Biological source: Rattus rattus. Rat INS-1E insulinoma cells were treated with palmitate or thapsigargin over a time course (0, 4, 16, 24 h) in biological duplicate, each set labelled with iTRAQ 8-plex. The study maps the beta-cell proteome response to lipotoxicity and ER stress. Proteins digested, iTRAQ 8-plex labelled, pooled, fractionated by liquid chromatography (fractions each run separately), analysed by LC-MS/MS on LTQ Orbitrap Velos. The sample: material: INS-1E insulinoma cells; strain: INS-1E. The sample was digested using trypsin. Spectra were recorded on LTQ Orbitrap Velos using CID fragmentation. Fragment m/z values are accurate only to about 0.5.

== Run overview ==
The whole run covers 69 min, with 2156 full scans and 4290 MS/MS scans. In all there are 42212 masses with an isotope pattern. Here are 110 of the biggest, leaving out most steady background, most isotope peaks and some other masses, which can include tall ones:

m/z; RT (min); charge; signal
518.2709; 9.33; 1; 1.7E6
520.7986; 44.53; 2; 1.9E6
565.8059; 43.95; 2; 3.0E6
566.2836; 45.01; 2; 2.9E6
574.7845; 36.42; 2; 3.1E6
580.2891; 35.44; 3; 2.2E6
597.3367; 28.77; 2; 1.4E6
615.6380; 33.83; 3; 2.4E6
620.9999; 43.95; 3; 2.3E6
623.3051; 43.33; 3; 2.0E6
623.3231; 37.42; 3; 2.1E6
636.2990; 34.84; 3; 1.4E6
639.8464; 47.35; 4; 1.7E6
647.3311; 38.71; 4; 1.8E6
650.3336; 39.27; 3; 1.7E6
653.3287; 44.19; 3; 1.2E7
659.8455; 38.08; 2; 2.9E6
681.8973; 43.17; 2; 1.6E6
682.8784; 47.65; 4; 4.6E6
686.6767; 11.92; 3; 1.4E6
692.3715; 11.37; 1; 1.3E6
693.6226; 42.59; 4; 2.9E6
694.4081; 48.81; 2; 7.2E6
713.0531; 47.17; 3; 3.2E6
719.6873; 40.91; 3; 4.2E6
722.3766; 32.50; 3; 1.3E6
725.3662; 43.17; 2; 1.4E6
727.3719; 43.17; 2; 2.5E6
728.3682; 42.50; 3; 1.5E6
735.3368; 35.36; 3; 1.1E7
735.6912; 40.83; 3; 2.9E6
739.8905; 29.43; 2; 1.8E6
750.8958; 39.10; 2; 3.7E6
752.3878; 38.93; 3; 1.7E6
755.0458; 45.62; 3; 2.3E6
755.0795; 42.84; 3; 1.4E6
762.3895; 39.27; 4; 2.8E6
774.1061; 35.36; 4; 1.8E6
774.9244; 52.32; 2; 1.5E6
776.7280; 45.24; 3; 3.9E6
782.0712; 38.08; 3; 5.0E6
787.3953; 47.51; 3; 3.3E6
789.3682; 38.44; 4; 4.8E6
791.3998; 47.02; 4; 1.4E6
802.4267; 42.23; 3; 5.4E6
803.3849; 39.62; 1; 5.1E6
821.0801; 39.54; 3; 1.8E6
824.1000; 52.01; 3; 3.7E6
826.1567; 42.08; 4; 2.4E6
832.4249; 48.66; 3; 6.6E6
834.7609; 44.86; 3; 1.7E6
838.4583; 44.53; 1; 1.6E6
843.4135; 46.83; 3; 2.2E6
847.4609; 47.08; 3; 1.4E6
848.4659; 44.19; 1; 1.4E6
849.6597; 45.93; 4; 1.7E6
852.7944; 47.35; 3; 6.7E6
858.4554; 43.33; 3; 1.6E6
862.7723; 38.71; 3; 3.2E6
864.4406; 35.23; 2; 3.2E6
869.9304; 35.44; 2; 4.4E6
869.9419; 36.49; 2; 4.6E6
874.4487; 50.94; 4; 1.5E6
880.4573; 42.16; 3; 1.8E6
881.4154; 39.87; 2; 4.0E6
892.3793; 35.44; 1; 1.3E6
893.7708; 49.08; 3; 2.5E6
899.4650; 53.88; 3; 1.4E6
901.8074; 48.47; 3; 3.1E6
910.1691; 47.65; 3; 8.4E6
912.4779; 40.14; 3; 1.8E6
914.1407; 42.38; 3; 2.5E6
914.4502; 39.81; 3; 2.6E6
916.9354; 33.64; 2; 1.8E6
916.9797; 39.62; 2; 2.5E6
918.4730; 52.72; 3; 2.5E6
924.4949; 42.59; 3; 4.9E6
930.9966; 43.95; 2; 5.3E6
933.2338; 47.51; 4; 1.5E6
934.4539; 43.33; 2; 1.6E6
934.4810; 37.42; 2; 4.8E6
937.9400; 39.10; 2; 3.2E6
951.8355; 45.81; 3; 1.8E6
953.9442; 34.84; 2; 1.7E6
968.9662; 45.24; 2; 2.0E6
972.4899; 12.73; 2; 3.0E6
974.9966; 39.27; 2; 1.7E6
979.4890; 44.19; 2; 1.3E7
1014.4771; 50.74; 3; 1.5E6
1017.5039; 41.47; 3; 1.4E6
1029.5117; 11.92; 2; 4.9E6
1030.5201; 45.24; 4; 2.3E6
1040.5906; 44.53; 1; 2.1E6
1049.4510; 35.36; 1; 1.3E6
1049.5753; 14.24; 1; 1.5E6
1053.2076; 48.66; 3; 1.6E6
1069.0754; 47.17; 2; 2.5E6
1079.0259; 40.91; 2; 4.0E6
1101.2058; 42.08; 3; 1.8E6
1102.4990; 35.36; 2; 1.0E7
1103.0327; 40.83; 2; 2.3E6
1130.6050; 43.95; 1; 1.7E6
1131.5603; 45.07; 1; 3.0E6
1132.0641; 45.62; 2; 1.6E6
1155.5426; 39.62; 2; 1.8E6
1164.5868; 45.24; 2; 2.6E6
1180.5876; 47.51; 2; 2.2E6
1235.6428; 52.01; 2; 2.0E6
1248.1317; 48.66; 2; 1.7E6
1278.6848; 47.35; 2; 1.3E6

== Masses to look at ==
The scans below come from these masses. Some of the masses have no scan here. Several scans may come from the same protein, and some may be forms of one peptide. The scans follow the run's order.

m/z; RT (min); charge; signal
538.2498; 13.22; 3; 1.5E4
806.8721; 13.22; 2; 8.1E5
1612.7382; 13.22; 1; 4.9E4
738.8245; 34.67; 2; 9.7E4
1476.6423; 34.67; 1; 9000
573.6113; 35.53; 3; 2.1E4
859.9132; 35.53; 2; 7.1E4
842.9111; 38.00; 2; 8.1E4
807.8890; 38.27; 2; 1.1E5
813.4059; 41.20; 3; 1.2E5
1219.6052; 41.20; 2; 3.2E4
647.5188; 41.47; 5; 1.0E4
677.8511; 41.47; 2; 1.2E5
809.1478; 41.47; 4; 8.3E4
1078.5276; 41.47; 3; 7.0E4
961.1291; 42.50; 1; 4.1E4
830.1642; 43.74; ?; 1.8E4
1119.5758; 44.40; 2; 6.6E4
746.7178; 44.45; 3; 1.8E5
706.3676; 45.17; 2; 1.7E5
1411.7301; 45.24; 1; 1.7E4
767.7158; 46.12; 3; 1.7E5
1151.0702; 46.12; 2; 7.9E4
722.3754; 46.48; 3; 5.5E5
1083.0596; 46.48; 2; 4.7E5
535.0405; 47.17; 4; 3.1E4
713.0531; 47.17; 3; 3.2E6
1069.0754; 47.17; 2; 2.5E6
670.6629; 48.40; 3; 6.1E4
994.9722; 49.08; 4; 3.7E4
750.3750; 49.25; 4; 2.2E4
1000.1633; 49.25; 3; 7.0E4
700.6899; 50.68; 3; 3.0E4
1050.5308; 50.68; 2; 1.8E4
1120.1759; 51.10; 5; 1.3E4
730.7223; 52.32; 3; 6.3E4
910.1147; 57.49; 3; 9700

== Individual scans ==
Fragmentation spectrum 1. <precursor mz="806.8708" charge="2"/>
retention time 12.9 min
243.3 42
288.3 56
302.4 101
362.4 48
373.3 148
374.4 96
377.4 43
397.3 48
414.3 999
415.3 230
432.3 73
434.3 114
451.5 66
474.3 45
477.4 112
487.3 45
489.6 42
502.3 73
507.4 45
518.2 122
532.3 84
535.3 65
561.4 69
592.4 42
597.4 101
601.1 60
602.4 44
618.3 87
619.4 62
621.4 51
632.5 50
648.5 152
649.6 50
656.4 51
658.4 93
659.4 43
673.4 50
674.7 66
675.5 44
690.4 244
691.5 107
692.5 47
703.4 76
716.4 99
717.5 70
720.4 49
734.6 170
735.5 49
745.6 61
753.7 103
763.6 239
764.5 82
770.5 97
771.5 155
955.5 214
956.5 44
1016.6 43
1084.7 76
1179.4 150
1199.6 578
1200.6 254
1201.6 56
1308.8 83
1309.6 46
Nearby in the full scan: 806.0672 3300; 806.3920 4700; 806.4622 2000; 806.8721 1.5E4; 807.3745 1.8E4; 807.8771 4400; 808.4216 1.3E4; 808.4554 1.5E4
ID: [iTRAQ8plex]-EYNEDEDPAAR
Conf.: 99%
What each peak is: y4-NH3 (397.3), y4 (414.3), y4 13C (415.3), b1 (434.3), b2 (597.4), y6 (658.4), y6 13C (659.4), b5 (955.5), b5 13C (956.5), y9 (1016.6), y10 (1179.4), b7 (1199.6), b7 13C (1200.6)

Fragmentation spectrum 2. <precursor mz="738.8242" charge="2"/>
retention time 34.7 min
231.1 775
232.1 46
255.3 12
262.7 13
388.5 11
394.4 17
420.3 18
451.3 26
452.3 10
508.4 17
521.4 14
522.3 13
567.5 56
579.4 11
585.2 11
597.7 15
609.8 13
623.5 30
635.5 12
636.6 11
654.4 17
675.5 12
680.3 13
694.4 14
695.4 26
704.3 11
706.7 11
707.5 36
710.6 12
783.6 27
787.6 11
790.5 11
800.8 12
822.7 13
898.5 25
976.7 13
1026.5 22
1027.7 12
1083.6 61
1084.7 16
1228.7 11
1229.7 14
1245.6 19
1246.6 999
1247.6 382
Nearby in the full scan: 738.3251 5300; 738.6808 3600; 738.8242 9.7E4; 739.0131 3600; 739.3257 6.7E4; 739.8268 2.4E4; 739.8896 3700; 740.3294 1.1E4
ID: [iTRAQ8plex]-DFSEDQGYPD
Conf.: 99%
What each peak is: y2 (231.1), y4 (451.3), y4 13C (452.3), b2 (567.5), b4 (783.6), b5 (898.5), b6 (1026.5), b6 13C (1027.7), b7 (1083.6), b7 13C (1084.7), b8 (1246.6), b8 13C (1247.6)

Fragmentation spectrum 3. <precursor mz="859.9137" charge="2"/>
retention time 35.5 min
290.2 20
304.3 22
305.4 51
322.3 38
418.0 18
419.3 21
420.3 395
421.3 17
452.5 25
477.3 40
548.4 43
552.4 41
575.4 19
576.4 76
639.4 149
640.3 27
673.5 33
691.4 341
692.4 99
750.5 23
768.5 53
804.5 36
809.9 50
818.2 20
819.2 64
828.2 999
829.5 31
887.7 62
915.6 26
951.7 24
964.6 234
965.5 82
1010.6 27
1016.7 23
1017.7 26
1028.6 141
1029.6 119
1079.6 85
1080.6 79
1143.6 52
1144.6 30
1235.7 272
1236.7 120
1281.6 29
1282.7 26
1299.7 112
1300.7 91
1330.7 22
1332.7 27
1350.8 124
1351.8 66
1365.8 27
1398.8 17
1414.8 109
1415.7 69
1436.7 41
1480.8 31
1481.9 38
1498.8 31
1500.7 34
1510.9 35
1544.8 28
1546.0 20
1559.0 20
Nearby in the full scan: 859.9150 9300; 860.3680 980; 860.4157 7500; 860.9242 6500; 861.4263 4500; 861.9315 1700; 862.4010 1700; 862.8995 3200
ID: [iTRAQ8plex]-DGVDLM[Oxidation]ESYVDR
Conf.: 99%
What each peak is: y2 (290.2), b1 (420.3), b1 13C (421.3), b2 (477.3), a3 (548.4), y4 (552.4), b3 (576.4), y5 (639.4), y5 13C (640.3), b4-H2O (673.5), b4 (691.4), b4 13C (692.4), y6-H2O (750.5), y6 (768.5), b5 (804.5), y7 (915.6), b6 (951.7), y8-H2O (1010.6), y8 (1028.6), b7 (1080.6), y9 (1143.6), y9 13C (1144.6), y11-H2O (1281.6), y11 (1299.7), y11 13C (1300.7), b9 (1330.7), b11 (1544.8), b11 13C (1546.0)

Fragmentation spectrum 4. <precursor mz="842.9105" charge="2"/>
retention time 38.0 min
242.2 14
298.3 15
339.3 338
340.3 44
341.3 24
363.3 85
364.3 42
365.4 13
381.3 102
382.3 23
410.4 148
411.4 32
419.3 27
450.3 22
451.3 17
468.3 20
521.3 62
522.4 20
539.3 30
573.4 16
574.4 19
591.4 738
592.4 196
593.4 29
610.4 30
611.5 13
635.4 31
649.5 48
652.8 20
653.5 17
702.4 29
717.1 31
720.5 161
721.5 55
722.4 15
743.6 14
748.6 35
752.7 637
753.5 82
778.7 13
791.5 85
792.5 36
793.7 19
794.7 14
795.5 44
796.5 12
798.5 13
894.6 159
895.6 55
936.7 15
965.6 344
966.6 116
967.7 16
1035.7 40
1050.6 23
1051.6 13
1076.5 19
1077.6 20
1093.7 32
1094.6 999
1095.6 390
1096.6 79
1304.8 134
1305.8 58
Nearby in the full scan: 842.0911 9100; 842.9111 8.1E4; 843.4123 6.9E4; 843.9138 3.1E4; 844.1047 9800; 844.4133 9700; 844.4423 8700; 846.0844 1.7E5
ID: [iTRAQ8plex]-NSEC[Carbamidomethyl]VAEPIQAY
Conf.: 99%
What each peak is: y3-H2O (363.3), y3 (381.3), y3 13C (382.3), b1 (419.3), y5 (591.4), y5 13C (592.4), b3 (635.4), y6-H2O (702.4), y6 (720.5), y6 13C (721.5), y7 (791.5), y7 13C (792.5), b4 (795.5), b4 13C (796.5), b5 (894.6), b5 13C (895.6), b6 (965.6), b6 13C (966.6), y9 (1050.6), y9 13C (1051.6), b7 (1094.6), b7 13C (1095.6), b9 (1304.8), b9 13C (1305.8)

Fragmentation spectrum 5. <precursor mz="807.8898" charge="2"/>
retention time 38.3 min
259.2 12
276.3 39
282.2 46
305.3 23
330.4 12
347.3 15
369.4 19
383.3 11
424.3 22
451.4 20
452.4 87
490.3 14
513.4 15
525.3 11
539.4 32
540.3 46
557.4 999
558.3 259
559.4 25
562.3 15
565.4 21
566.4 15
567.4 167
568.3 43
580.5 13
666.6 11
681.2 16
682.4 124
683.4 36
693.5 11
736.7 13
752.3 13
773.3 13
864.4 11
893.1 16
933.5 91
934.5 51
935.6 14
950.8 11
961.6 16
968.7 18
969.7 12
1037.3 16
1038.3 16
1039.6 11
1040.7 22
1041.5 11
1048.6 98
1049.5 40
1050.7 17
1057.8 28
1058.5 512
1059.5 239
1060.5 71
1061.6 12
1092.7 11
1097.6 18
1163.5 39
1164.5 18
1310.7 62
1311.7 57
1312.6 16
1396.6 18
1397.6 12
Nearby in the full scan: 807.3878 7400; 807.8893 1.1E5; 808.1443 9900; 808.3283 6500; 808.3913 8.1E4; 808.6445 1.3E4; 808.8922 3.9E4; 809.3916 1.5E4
ID: [iTRAQ8plex]-FDDC[Carbamidomethyl]TDPLATR
Conf.: 99%
What each peak is: y2 (276.3), a1 (424.3), b1 (452.4), y5-NH3 (540.3), y5 (557.4), y5 13C (558.3), b2 (567.4), b2 13C (568.3), b3 (682.4), b3 13C (683.4), y8 (933.5), y8 13C (934.5), y9 (1048.6), y9 13C (1049.5), b6 (1058.5), b6 13C (1059.5), y10 (1163.5), y10 13C (1164.5)

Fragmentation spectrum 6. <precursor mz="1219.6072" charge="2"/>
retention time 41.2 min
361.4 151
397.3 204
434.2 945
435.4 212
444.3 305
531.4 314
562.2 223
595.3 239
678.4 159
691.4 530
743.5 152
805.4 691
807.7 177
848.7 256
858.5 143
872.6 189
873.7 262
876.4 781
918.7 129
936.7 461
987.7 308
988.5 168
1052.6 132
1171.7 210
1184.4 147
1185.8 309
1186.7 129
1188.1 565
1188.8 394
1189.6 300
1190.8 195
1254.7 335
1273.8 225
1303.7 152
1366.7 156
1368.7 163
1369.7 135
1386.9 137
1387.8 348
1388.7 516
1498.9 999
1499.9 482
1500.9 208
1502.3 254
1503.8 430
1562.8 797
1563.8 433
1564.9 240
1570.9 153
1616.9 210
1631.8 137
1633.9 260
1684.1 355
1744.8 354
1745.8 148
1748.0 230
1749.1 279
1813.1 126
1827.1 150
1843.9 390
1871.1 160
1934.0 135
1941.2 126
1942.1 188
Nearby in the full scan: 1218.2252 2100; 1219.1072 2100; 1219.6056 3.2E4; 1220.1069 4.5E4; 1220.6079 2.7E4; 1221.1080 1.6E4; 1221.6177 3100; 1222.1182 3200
ID: [iTRAQ8plex]-EAGENAPVLSDDELVSM[Oxidation]SVR
Conf.: 99%
What each peak is: y3 (361.4), b1 (434.2), b1 13C (435.4), b3 (562.2), y5 (595.3), b4 (691.4), b5 (805.4), y7 (807.7), b6-H2O (858.5), b6 (876.4), y8 (936.7), b9 (1185.8), b9 13C (1186.7), b10-H2O (1254.7), y12 (1366.7), b11 (1387.8), y14 (1562.8), y14 13C (1563.8), b13 (1631.8), y15 (1633.9), b14 (1744.8), b14 13C (1745.8), y16 (1748.0), y16 13C (1749.1), b15-NH3 (1827.1), b15 (1843.9), y18 (1934.0)

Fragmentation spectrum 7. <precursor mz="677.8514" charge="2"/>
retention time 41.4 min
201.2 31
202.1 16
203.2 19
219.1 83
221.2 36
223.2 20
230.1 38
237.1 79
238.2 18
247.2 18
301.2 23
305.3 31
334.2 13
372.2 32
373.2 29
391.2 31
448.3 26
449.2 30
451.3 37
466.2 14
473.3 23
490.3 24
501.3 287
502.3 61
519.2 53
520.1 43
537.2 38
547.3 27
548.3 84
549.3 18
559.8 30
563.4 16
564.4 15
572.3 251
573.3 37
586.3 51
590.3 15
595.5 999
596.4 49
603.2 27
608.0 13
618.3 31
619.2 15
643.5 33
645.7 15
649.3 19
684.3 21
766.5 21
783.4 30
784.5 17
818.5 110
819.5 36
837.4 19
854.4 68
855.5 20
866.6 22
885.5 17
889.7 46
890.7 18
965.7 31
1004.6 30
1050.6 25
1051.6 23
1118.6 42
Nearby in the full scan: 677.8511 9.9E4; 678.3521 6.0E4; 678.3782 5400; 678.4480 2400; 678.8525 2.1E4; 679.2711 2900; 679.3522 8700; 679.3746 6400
ID: unassigned

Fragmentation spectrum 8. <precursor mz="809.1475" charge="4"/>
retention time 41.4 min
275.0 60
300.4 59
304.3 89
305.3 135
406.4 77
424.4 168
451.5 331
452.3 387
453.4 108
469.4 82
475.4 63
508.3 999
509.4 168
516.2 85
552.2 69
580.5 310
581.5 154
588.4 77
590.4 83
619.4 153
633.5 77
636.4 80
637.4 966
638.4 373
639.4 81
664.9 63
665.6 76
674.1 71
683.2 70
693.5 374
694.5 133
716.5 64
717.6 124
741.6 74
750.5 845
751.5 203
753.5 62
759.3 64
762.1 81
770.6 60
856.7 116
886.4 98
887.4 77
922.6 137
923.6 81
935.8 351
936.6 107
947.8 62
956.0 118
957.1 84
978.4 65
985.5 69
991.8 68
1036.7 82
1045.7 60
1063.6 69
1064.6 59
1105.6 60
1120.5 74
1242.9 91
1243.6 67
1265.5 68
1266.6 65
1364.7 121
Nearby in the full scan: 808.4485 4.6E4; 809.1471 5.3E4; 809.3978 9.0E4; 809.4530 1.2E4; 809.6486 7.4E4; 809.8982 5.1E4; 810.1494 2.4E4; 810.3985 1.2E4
ID: [iTRAQ8plex]-TC[Carbamidomethyl]AIGDGGNDVSM[Oxidation]IQAADC[Carbamidomethyl]GIGIEGK[iTRAQ8plex]
Conf.: 90%
What each peak is: b1 (406.4), y1 (451.5), y2 (508.3), y2 13C (509.4), b3-H2O or y3-H2O (619.4), y3 or b3 (637.4), y4 or b4 (750.5), y12^2 (762.1), b14^2 (856.7), b6 (922.6), b6 13C (923.6), y15^2 (935.8), b16^2 (956.0), b8 (1036.7), y22^2 or b22^2 (1242.9), b10 (1265.5), b10 13C (1266.6), b11 (1364.7)

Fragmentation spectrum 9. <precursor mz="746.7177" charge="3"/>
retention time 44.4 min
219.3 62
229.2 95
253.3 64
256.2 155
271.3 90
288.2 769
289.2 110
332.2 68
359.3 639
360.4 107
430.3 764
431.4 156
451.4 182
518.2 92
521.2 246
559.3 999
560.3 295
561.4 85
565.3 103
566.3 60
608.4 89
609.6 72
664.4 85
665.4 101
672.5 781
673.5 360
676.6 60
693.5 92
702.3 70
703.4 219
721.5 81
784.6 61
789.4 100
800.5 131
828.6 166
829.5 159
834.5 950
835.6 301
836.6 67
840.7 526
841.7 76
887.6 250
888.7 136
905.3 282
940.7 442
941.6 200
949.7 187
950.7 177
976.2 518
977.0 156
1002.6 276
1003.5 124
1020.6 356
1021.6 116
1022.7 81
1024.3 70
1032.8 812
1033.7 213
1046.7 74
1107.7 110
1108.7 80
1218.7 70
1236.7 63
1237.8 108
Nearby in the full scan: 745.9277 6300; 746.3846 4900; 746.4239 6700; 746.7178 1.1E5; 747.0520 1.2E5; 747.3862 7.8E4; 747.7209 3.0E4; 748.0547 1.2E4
ID: [iTRAQ8plex]-SESLIDASEDSQLEAAIR
Conf.: 99%
What each peak is: y2-NH3 (271.3), y2 (288.2), y3 (359.3), y3 13C (360.4), y4 (430.3), y4 13C (431.4), b2 (521.2), y5 (559.3), y5 13C (560.3), b3 (608.4), y6 (672.5), y6 13C (673.5), b10^2 (676.6), a4 (693.5), b4 (721.5), y7 (800.5), b5 (834.5), b5 13C (835.6), b13^2 (840.7), y8 (887.6), y8 13C (888.7), b14^2 (905.3), b15^2 (940.7), b6 (949.7), b16^2 (976.2), y9 (1002.6), y9 13C (1003.5), b7 (1020.6), b7 13C (1021.6), b17^2 (1032.8), b8 (1107.7), b8 13C (1108.7), b9 (1236.7)

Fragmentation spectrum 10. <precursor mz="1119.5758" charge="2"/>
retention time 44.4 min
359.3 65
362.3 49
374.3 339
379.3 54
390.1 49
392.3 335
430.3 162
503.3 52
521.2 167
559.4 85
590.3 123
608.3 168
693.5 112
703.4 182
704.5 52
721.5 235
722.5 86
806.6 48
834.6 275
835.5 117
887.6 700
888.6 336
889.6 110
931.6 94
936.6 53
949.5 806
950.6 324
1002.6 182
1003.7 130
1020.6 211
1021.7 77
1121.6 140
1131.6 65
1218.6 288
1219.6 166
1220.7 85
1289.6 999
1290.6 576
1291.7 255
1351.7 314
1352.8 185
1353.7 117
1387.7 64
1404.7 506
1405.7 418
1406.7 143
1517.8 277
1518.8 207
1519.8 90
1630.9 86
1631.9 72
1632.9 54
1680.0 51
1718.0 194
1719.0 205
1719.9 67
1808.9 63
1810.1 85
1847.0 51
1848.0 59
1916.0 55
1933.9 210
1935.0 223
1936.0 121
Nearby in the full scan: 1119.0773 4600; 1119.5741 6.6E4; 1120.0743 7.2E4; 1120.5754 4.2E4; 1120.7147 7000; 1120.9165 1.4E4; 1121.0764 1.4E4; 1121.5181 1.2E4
Same neutral mass as scan 9, at another charge and at about the same time. Recurring here: that scan's b4, b5, b6, b7, y3, y4, y5 and y8.
ID: [iTRAQ8plex]-SESLIDASEDSQLEAAIR
Conf.: 99%
What each peak is: y3 (359.3), b1 (392.3), y4 (430.3), b2-H2O (503.3), b2 (521.2), y5 (559.4), b3-H2O (590.3), b3 (608.3), a4 (693.5), b4 (721.5), b4 13C (722.5), a5 (806.6), b5 (834.6), b5 13C (835.5), y8 (887.6), y8 13C (888.6), b6-H2O (931.6), b6 (949.5), b6 13C (950.6), y9 or b7-H2O (1002.6), b7 (1020.6), b7 13C (1021.7), y10 (1131.6), y11 (1218.6), y11 13C (1219.6), y12 (1289.6), y12 13C (1290.6), b10 (1351.7), b10 13C (1352.8), y13-NH3 (1387.7), y13 (1404.7), y13 13C (1405.7), y14 (1517.8), y14 13C (1518.8), y15 (1630.9), y15 13C (1631.9), b13 (1680.0), y16 (1718.0), y16 13C (1719.0), b14 (1808.9), b14 13C (1810.1), y17 (1847.0), y17 13C (1848.0), b16-NH3 (1933.9), b16-NH3 13C (1935.0)

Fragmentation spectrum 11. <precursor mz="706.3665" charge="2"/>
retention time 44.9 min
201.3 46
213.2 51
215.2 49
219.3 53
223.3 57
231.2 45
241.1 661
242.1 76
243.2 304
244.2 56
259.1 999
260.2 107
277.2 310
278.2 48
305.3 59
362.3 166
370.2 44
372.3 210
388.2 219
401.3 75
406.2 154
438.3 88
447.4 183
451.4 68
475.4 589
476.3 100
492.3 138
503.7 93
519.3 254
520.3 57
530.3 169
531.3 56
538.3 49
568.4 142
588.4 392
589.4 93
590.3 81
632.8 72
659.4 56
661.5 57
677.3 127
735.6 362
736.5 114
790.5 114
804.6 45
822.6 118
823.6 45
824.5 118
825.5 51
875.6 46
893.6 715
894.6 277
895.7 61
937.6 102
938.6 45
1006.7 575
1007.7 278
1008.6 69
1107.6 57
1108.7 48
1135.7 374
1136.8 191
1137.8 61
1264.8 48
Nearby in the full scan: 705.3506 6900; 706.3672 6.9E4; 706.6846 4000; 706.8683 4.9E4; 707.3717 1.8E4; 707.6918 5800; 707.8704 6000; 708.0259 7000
ID: [iTRAQ8plex]-GILM[Oxidation]SALEEE
Conf.: 99%
What each peak is: y2-H2O (259.1), y2 (277.2), b1 (362.3), y3-H2O (388.2), y3 (406.2), a2 (447.4), b2 (475.4), b2 13C (476.3), y4 (519.3), y4 13C (520.3), b3 (588.4), b3 13C (589.4), y6-H2O (659.4), y6 (677.3), b4 (735.6), b4 13C (736.5), b5-H2O (804.6), b5 (822.6), b5 13C (823.6), y7 (824.5), y7 13C (825.5), b6-H2O (875.6), b6 (893.6), b6 13C (894.6), y8 (937.6), y8 13C (938.6), b7 (1006.7), b7 13C (1007.7), a8 (1107.6), b8 (1135.7), b8 13C (1136.8), b9 (1264.8)

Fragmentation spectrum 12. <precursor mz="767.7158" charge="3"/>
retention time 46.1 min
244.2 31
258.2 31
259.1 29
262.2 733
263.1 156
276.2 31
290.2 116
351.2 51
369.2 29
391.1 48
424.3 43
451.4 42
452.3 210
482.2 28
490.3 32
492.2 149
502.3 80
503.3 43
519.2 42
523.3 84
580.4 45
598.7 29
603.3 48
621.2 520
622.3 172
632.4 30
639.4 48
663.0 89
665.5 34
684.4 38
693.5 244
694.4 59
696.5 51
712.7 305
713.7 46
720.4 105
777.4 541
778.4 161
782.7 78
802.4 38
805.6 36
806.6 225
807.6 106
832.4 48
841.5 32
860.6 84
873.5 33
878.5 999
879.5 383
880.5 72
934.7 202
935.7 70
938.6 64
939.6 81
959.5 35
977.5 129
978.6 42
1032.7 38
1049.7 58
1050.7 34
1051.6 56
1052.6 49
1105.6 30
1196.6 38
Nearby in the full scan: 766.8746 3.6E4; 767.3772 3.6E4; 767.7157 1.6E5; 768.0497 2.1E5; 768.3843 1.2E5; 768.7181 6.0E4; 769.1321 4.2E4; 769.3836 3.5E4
ID: [iTRAQ8plex]-FAGLLQDM[Oxidation]QVTGVEDDSR
Conf.: 99%
What each peak is: y2-H2O (244.2), y2 (262.2), a1 (424.3), b1 (452.3), y4 (492.2), b2 (523.3), b3 (580.4), y5-H2O (603.3), y5 (621.2), y5 13C (622.3), b9^2 (663.0), a4 (665.5), y12^2 (684.4), b4 (693.5), b4 13C (694.4), b10^2 (712.7), y6 (720.4), y7 (777.4), y7 13C (778.4), b5 (806.6), b5 13C (807.6), y8 (878.5), y8 13C (879.5), b6 (934.7), b6 13C (935.7), y9-H2O (959.5), y9 (977.5), y9 13C (978.6), b7-NH3 (1032.7), b7 (1049.7), b7 13C (1050.7), y10 (1105.6), b8 (1196.6)

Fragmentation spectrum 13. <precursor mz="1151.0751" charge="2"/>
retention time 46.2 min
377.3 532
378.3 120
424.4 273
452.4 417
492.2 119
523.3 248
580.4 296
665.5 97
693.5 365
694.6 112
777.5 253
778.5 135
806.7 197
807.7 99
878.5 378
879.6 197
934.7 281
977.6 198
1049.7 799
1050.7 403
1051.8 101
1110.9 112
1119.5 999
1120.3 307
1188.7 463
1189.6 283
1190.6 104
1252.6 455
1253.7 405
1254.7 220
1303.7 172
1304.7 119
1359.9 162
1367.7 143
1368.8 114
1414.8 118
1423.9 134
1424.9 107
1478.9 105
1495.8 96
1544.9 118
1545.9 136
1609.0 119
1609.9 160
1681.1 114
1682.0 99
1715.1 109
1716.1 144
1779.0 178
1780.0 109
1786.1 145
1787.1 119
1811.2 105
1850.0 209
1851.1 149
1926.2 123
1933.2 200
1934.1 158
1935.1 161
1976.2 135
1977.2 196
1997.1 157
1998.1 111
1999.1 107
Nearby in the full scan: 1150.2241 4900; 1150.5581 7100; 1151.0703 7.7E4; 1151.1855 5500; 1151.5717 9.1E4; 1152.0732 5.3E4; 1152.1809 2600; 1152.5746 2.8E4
Same neutral mass as scan 12, in a different charge state and at about the same time. Recurring here: that scan's b4, b5, b6, b7, y4, y7, y8 and y9.
ID: [iTRAQ8plex]-FAGLLQDM[Oxidation]QVTGVEDDSR
Conf.: 99%
What each peak is: y3 (377.3), y3 13C (378.3), a1 (424.4), b1 (452.4), y4 (492.2), b2 (523.3), b3 (580.4), a4 (665.5), b4 (693.5), b4 13C (694.6), y7 (777.5), y7 13C (778.5), b5 (806.7), b5 13C (807.7), y8 (878.5), y8 13C (879.6), b6 (934.7), y9 (977.6), b7 (1049.7), b7 13C (1050.7), y11 (1252.6), y11 13C (1253.7), y12 (1367.7), y12 13C (1368.8), b10 (1423.9), b10 13C (1424.9), y13 (1495.8), y14 (1609.0), b13 (1681.1), b13 13C (1682.0), y16 (1779.0), y16 13C (1780.0), y17 (1850.0), y17 13C (1851.1)

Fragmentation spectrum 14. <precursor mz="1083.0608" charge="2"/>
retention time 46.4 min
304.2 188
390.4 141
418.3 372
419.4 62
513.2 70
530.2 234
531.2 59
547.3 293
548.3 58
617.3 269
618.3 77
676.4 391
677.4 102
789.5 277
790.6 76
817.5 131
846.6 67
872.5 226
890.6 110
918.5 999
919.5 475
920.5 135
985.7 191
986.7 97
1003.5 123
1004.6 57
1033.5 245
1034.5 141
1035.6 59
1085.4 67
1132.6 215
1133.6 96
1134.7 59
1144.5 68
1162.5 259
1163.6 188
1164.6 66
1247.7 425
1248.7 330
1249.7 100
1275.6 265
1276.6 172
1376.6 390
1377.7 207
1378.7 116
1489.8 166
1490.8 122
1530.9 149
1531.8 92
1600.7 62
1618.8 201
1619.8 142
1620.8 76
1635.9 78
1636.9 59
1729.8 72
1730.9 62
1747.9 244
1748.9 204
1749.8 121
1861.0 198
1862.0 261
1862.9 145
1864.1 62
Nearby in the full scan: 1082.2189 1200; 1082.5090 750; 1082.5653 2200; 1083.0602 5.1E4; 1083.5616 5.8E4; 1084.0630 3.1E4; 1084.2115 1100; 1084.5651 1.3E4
ID: [iTRAQ8plex]-LEELTLEDTSISPEER
Conf.: 99%
What each peak is: y2 (304.2), a1 (390.4), b1 (418.3), b1 13C (419.4), y4-NH3 (513.2), y4 (530.2), y4 13C (531.2), b2 (547.3), b2 13C (548.3), y5 (617.3), y5 13C (618.3), b3 (676.4), b3 13C (677.4), b4 (789.5), b4 13C (790.6), y7 (817.5), b5-H2O (872.5), b5 (890.6), y8 (918.5), y8 13C (919.5), b6-H2O (985.7), b6-H2O 13C (986.7), b6 (1003.5), b6 13C (1004.6), y9 (1033.5), y9 13C (1034.5), b7 (1132.6), b7 13C (1133.6), y10-H2O (1144.5), y10 (1162.5), y10 13C (1163.6), b8 (1247.7), b8 13C (1248.7), y11 (1275.6), y11 13C (1276.6), y12 (1376.6), y12 13C (1377.7), y13 (1489.8), y13 13C (1490.8), b11-H2O (1530.9), b11-H2O 13C (1531.8), y14-H2O (1600.7), y14 (1618.8), y14 13C (1619.8), b12 (1635.9), b12 13C (1636.9), y15-H2O (1729.8), y15-H2O 13C (1730.9), y15 (1747.9), y15 13C (1748.9), b14 (1862.0), b14 13C (1862.9)

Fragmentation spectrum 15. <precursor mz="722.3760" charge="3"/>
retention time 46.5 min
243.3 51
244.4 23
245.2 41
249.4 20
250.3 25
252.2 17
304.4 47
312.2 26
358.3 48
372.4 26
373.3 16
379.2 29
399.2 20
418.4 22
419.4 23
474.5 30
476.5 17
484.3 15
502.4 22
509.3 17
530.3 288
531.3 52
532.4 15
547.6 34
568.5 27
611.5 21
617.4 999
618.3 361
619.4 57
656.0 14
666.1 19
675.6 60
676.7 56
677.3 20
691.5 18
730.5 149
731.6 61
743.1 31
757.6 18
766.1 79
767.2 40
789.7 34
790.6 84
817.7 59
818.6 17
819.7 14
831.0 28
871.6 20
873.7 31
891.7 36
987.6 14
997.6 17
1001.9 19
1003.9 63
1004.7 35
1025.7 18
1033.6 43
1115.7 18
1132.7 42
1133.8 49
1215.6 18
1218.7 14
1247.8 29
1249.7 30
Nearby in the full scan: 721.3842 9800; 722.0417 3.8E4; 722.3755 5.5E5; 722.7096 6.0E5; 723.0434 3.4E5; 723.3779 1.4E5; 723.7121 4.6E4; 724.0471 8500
Same neutral mass as scan 14, at another charge and at about the same time. The peaks in common include that scan's b6, b7, b8, y2, y4, y5, y7 and y9.
ID: [iTRAQ8plex]-LEELTLEDTSISPEER
Conf.: 99%
What each peak is: y2 (304.4), b1 (418.4), y4 (530.3), y4 13C (531.3), b2 (547.6), y5 (617.4), y5 13C (618.3), y6 (730.5), y6 13C (731.6), b11-H2O^2 (766.1), b4 (789.7), y7 (817.7), y7 13C (818.6), b6 (1003.9), b6 13C (1004.7), y9 (1033.6), b7 (1132.7), b8 (1247.8)

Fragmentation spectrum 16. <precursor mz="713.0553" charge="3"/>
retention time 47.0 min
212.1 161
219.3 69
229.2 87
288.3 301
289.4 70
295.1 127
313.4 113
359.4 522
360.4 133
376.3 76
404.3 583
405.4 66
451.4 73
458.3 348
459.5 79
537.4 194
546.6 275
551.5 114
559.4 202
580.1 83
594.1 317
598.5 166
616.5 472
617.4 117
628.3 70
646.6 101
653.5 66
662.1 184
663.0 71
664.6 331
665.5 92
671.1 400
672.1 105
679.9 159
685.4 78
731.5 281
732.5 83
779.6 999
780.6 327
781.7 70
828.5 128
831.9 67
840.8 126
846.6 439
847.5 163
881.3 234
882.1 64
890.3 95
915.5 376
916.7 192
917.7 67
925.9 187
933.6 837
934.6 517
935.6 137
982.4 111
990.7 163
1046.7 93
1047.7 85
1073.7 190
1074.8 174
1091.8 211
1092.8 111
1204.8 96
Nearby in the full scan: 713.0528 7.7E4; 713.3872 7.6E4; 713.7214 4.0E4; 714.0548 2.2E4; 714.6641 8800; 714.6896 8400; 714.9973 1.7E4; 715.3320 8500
ID: [iTRAQ8plex]-VFLDPNTLSDDGTVALR
Conf.: 99%
What each peak is: y2 (288.3), y3 (359.4), y3 13C (360.4), a1 (376.3), b1 (404.3), b1 13C (405.4), y4 (458.3), y4 13C (459.5), b7^2 (546.6), b2 (551.5), y5 (559.4), b8-H2O^2 (594.1), y6-H2O (598.5), y6 (616.5), y6 13C (617.4), b9^2 (646.6), b3 (664.6), b3 13C (665.5), y13-H2O^2 (671.1), y13^2 (679.9), y7 (731.5), y7 13C (732.5), b4 (779.6), b4 13C (780.6), y8-H2O (828.5), b13^2 (840.8), y8 (846.6), y8 13C (847.5), b14-H2O^2 (881.3), b14^2 (890.3), b15^2 (925.9), y9 (933.6), y9 13C (934.6), b16^2 (982.4), b6 (990.7), y10 (1046.7), b7-H2O (1073.7), b7 (1091.8), b7 13C (1092.8), b8 (1204.8)

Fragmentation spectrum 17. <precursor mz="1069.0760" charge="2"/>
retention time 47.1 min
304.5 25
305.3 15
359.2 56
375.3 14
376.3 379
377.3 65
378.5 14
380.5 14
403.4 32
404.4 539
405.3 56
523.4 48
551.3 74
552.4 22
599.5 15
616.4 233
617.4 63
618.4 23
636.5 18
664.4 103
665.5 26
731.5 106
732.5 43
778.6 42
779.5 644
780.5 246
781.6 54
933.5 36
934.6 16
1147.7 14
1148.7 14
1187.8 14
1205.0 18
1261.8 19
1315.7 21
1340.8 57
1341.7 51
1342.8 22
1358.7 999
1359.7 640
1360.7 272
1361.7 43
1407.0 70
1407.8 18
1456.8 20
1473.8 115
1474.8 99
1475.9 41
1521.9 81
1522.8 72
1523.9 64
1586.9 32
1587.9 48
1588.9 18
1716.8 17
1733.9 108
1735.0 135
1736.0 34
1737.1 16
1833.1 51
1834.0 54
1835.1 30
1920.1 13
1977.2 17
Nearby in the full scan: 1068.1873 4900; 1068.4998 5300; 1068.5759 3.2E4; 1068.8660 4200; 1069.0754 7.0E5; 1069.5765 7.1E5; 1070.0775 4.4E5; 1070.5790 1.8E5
Same neutral mass as scan 16, in a different charge state and at about the same time. Shared peaks include scan 16's b1, b2, b3, b4, y3, y6, y7 and y9.
ID: [iTRAQ8plex]-VFLDPNTLSDDGTVALR
Conf.: 99%
What each peak is: y3 (359.2), a1 (376.3), b1 (404.4), b1 13C (405.3), a2 (523.4), b2 (551.3), b2 13C (552.4), y6 (616.4), y6 13C (617.4), a3 (636.5), b3 (664.4), b3 13C (665.5), y7 (731.5), y7 13C (732.5), b4 (779.5), b4 13C (780.5), y9 (933.5), y9 13C (934.6), y13-H2O (1340.8), y13 (1358.7), y13 13C (1359.7), b10 (1407.0), b10 13C (1407.8), y14 (1473.8), y14 13C (1474.8), b11 (1521.9), b11 13C (1522.8), y15 (1586.9), y16 (1733.9), y16 13C (1735.0), b15-NH3 (1833.1), b15-NH3 13C (1834.0)

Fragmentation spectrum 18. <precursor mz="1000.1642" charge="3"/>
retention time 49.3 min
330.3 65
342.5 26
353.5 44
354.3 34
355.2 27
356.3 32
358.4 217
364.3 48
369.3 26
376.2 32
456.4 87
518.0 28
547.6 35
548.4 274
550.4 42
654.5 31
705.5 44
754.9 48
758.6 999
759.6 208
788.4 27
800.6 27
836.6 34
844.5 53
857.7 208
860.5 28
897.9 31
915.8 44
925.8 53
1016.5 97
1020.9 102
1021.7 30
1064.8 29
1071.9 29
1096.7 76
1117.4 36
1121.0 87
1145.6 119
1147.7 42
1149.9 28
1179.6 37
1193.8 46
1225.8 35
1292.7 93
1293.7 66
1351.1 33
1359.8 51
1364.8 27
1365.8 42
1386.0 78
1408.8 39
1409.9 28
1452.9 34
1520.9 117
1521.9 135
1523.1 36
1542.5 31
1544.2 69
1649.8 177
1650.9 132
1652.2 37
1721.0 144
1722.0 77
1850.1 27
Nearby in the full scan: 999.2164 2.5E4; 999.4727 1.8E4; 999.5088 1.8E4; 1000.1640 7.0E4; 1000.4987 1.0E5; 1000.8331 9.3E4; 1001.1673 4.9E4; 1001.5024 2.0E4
ID: [iTRAQ8plex]-C[Carbamidomethyl]DTYATEFDLEAEEYVPLPK[iTRAQ8plex]
Conf.: 99%
What each peak is: y2 (548.4), y4 (758.6), y4 13C (759.6), b4 (844.5), y5 (857.7), b13^2 (925.8), b6 (1016.5), y6 (1020.9), y6 13C (1021.7), b16^2 (1121.0), b7 (1145.6), y7 (1149.9), b8 (1292.7), b8 13C (1293.7), b10 (1520.9), b10 13C (1521.9), b11 (1649.8), b11 13C (1650.9), b12 (1721.0), b12 13C (1722.0)

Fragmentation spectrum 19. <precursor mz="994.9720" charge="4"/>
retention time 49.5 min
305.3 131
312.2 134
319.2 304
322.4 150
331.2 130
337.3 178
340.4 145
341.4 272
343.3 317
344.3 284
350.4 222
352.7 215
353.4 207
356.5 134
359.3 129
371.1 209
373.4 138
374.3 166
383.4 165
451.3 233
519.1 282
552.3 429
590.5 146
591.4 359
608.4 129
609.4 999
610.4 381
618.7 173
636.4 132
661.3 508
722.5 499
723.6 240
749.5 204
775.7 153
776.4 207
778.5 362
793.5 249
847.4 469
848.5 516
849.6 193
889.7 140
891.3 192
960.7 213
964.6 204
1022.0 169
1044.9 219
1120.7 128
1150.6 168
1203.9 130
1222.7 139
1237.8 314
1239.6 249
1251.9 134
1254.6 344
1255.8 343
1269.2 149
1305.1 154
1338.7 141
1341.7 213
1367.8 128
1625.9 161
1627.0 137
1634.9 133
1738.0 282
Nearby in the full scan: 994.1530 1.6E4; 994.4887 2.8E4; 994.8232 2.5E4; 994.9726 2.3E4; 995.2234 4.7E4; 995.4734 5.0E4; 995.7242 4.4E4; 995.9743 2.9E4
ID: [Acetyl]-M[Oxidation]EAEAADAPPGRVEAALSC[Carbamidomethyl]FSFNQDC[Carbamidomethyl]TSLAIGTK[iTRAQ8plex]
Conf.: 90%
What each peak is: y3^2 (305.3), b2 (319.2), y1 (451.3), b4 (519.1), y2 (552.3), y3-H2O (591.4), y3 (609.4), y3 13C (610.4), b6 (661.3), y4 (722.5), y4 13C (723.6), y11^2 (749.5), b7 or y5-NH3 (776.4), y5 (793.5), b8 (847.4), y6-NH3 (889.7), y23^3 (960.7), y17^2 (1120.7), b12 or y9 (1254.6), b17 (1738.0)

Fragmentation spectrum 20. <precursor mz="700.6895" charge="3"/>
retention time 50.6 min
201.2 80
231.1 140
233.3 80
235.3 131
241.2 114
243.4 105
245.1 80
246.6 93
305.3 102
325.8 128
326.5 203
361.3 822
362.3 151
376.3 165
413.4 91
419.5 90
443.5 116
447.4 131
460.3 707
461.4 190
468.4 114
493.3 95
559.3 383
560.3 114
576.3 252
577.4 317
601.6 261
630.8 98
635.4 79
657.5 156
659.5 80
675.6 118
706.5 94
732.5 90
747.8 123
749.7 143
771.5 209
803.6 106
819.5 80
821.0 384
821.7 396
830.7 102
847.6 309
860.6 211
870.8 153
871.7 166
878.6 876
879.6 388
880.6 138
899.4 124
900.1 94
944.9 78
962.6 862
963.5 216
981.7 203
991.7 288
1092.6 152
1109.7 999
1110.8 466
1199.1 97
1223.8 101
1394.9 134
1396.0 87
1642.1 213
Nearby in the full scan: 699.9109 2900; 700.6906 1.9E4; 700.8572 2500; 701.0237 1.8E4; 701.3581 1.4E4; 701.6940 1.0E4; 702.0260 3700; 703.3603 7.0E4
ID: [iTRAQ8plex]-AAEVGDDFLGDFVVGER
Conf.: 99%
What each peak is: y3 (361.3), y3 13C (362.3), b1 (376.3), a2 (419.5), b2 (447.4), y4 (460.3), y4 13C (461.4), y5 (559.3), y5 13C (560.3), b3 (576.3), b4-H2O (657.5), b4 (675.6), y6 (706.5), b5 (732.5), b12^2 (771.5), y7-H2O (803.6), b13^2 (821.0), y7 (821.7), b6 (847.6), b14^2 (870.8), y8 (878.6), y8 13C (879.6), b15^2 (899.4), b7 (962.6), b7 13C (963.5), y9 (991.7), b8 (1109.7), b8 13C (1110.8), b11 (1394.9), b11 13C (1396.0)

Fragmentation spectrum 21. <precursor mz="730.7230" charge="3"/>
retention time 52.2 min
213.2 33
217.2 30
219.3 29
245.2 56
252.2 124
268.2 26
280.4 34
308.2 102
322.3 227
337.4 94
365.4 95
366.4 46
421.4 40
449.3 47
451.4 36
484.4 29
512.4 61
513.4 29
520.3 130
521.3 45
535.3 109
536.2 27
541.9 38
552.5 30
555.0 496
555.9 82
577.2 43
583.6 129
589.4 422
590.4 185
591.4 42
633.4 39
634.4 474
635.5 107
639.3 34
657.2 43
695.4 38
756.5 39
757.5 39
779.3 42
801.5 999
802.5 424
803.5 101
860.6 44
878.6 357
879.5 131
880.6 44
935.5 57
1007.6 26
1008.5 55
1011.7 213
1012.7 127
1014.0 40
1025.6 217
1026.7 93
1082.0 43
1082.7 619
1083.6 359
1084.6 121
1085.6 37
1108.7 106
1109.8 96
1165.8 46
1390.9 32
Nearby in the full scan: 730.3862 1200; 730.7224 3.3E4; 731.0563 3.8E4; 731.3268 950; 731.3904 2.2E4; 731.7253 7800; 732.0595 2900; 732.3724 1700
ID: [iTRAQ8plex]-DDVPFFGPPLPDPAVFR
Conf.: 99%
What each peak is: y2 (322.3), y3 (421.4), b2 (535.3), b2 13C (536.2), y10^2 (555.0), y11^2 (583.6), y5 (589.4), b3 (634.4), b3 13C (635.5), y12^2 (657.2), b10^2 (695.4), y14^2 (779.3), y7 (801.5), y7 13C (802.5), b5-H2O (860.6), b5 (878.6), b5 13C (879.5), b6-H2O (1007.6), y9 (1011.7), y9 13C (1012.7), b6 (1025.6), b6 13C (1026.7), b7 (1082.7), b7 13C (1083.6), y10 (1108.7), y11 (1165.8)

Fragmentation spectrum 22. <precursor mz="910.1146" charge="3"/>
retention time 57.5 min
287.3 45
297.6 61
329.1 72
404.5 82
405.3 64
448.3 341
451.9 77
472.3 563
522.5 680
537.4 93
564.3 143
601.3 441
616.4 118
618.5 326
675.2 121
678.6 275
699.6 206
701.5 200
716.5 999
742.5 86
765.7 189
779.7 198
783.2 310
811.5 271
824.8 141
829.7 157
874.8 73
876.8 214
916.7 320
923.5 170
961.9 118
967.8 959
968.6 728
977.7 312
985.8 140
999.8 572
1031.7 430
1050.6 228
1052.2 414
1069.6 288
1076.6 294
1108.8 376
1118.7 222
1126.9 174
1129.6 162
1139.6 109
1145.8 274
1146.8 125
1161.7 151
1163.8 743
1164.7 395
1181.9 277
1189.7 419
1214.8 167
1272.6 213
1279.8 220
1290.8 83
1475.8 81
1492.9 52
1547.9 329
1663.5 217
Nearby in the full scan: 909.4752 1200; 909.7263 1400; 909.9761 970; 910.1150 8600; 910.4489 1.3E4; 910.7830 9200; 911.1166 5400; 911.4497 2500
ID: [iTRAQ8plex]-YESVIATLC[Carbamidomethyl]ENLDSLDEPEAR
Conf.: 90%
What each peak is: y4 (472.3), y5 (601.3), y6 (716.5), y13-H2O^2 or b4-H2O (765.7), y7-H2O (811.5), y7 (829.7), y8 (916.7), b6 (967.8), b6 13C (968.6), y9 (1031.7), b7-H2O (1050.6), b8-H2O (1163.8), b8-H2O 13C (1164.7), b8 (1181.9), y13 (1547.9)

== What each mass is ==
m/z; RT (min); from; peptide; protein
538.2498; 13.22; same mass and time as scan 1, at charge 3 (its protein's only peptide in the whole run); [iTRAQ8plex]-EYNEDEDPAAR; Wdr55 (rests on one peptide)
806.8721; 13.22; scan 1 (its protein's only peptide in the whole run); [iTRAQ8plex]-EYNEDEDPAAR; Wdr55 (rests on one peptide)
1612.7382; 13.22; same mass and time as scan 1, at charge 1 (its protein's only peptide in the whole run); [iTRAQ8plex]-EYNEDEDPAAR; Wdr55 (rests on one peptide)
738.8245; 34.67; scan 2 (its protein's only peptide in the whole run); [iTRAQ8plex]-DFSEDQGYPD; Scg5 (rests on one peptide)
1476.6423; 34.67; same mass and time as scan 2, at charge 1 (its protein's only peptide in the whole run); [iTRAQ8plex]-DFSEDQGYPD; Scg5 (rests on one peptide)
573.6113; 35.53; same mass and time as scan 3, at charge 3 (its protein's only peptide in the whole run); [iTRAQ8plex]-DGVDLM[Oxidation]ESYVDR; Mios (rests on one peptide)
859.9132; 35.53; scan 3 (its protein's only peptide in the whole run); [iTRAQ8plex]-DGVDLM[Oxidation]ESYVDR; Mios (rests on one peptide)
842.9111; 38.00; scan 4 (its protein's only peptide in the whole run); [iTRAQ8plex]-NSEC[Carbamidomethyl]VAEPIQAY; Xpnpep1 (rests on one peptide)
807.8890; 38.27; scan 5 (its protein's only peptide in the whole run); [iTRAQ8plex]-FDDC[Carbamidomethyl]TDPLATR; Dhx35 (rests on one peptide)
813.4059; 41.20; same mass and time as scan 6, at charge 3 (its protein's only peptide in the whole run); [iTRAQ8plex]-EAGENAPVLSDDELVSM[Oxidation]SVR; Mafk (rests on one peptide)
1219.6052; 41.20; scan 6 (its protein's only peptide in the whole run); [iTRAQ8plex]-EAGENAPVLSDDELVSM[Oxidation]SVR; Mafk (rests on one peptide)
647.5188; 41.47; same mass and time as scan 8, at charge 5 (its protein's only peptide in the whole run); [iTRAQ8plex]-TC[Carbamidomethyl]AIGDGGNDVSM[Oxidation]IQAADC[Carbamidomethyl]GIGIEGK[iTRAQ8plex]; Atp9b (rests on one peptide)
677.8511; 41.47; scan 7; unknown; -
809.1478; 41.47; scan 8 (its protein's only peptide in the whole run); [iTRAQ8plex]-TC[Carbamidomethyl]AIGDGGNDVSM[Oxidation]IQAADC[Carbamidomethyl]GIGIEGK[iTRAQ8plex]; Atp9b (rests on one peptide)
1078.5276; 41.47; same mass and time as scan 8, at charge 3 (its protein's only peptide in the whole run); [iTRAQ8plex]-TC[Carbamidomethyl]AIGDGGNDVSM[Oxidation]IQAADC[Carbamidomethyl]GIGIEGK[iTRAQ8plex]; Atp9b (rests on one peptide)
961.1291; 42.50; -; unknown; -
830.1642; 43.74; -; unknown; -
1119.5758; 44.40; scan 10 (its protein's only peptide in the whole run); [iTRAQ8plex]-SESLIDASEDSQLEAAIR; Ubxn7 (rests on one peptide)
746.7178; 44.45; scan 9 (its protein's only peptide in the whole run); [iTRAQ8plex]-SESLIDASEDSQLEAAIR; Ubxn7 (rests on one peptide)
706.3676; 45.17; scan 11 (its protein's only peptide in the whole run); [iTRAQ8plex]-GILM[Oxidation]SALEEE; Cds2 (rests on one peptide)
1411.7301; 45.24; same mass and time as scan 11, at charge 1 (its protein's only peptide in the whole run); [iTRAQ8plex]-GILM[Oxidation]SALEEE; Cds2 (rests on one peptide)
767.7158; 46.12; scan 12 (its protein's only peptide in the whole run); [iTRAQ8plex]-FAGLLQDM[Oxidation]QVTGVEDDSR; Clec16a (rests on one peptide)
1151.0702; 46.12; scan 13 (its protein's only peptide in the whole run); [iTRAQ8plex]-FAGLLQDM[Oxidation]QVTGVEDDSR; Clec16a (rests on one peptide)
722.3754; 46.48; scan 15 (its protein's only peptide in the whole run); [iTRAQ8plex]-LEELTLEDTSISPEER; Naa25 (rests on one peptide)
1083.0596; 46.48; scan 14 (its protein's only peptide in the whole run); [iTRAQ8plex]-LEELTLEDTSISPEER; Naa25 (rests on one peptide)
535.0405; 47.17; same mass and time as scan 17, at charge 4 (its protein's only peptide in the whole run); [iTRAQ8plex]-VFLDPNTLSDDGTVALR; Prep (rests on one peptide)
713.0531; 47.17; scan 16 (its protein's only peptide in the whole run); [iTRAQ8plex]-VFLDPNTLSDDGTVALR; Prep (rests on one peptide)
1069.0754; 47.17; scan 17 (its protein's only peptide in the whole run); [iTRAQ8plex]-VFLDPNTLSDDGTVALR; Prep (rests on one peptide)
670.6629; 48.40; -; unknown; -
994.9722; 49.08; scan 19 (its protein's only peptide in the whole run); [Acetyl]-M[Oxidation]EAEAADAPPGRVEAALSC[Carbamidomethyl]FSFNQDC[Carbamidomethyl]TSLAIGTK[iTRAQ8plex]; Wipi1 (rests on one peptide)
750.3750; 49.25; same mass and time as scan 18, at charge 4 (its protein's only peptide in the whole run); [iTRAQ8plex]-C[Carbamidomethyl]DTYATEFDLEAEEYVPLPK[iTRAQ8plex]; Ruvbl1 (rests on one peptide)
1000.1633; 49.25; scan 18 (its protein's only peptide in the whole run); [iTRAQ8plex]-C[Carbamidomethyl]DTYATEFDLEAEEYVPLPK[iTRAQ8plex]; Ruvbl1 (rests on one peptide)
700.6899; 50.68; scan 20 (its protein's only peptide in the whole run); [iTRAQ8plex]-AAEVGDDFLGDFVVGER; Clip2 (rests on one peptide)
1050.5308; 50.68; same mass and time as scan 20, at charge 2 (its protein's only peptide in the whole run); [iTRAQ8plex]-AAEVGDDFLGDFVVGER; Clip2 (rests on one peptide)
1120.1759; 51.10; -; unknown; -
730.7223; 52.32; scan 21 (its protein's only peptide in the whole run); [iTRAQ8plex]-DDVPFFGPPLPDPAVFR; Rap1gap (rests on one peptide)
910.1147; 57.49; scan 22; [iTRAQ8plex]-YESVIATLC[Carbamidomethyl]ENLDSLDEPEAR; Ap1b1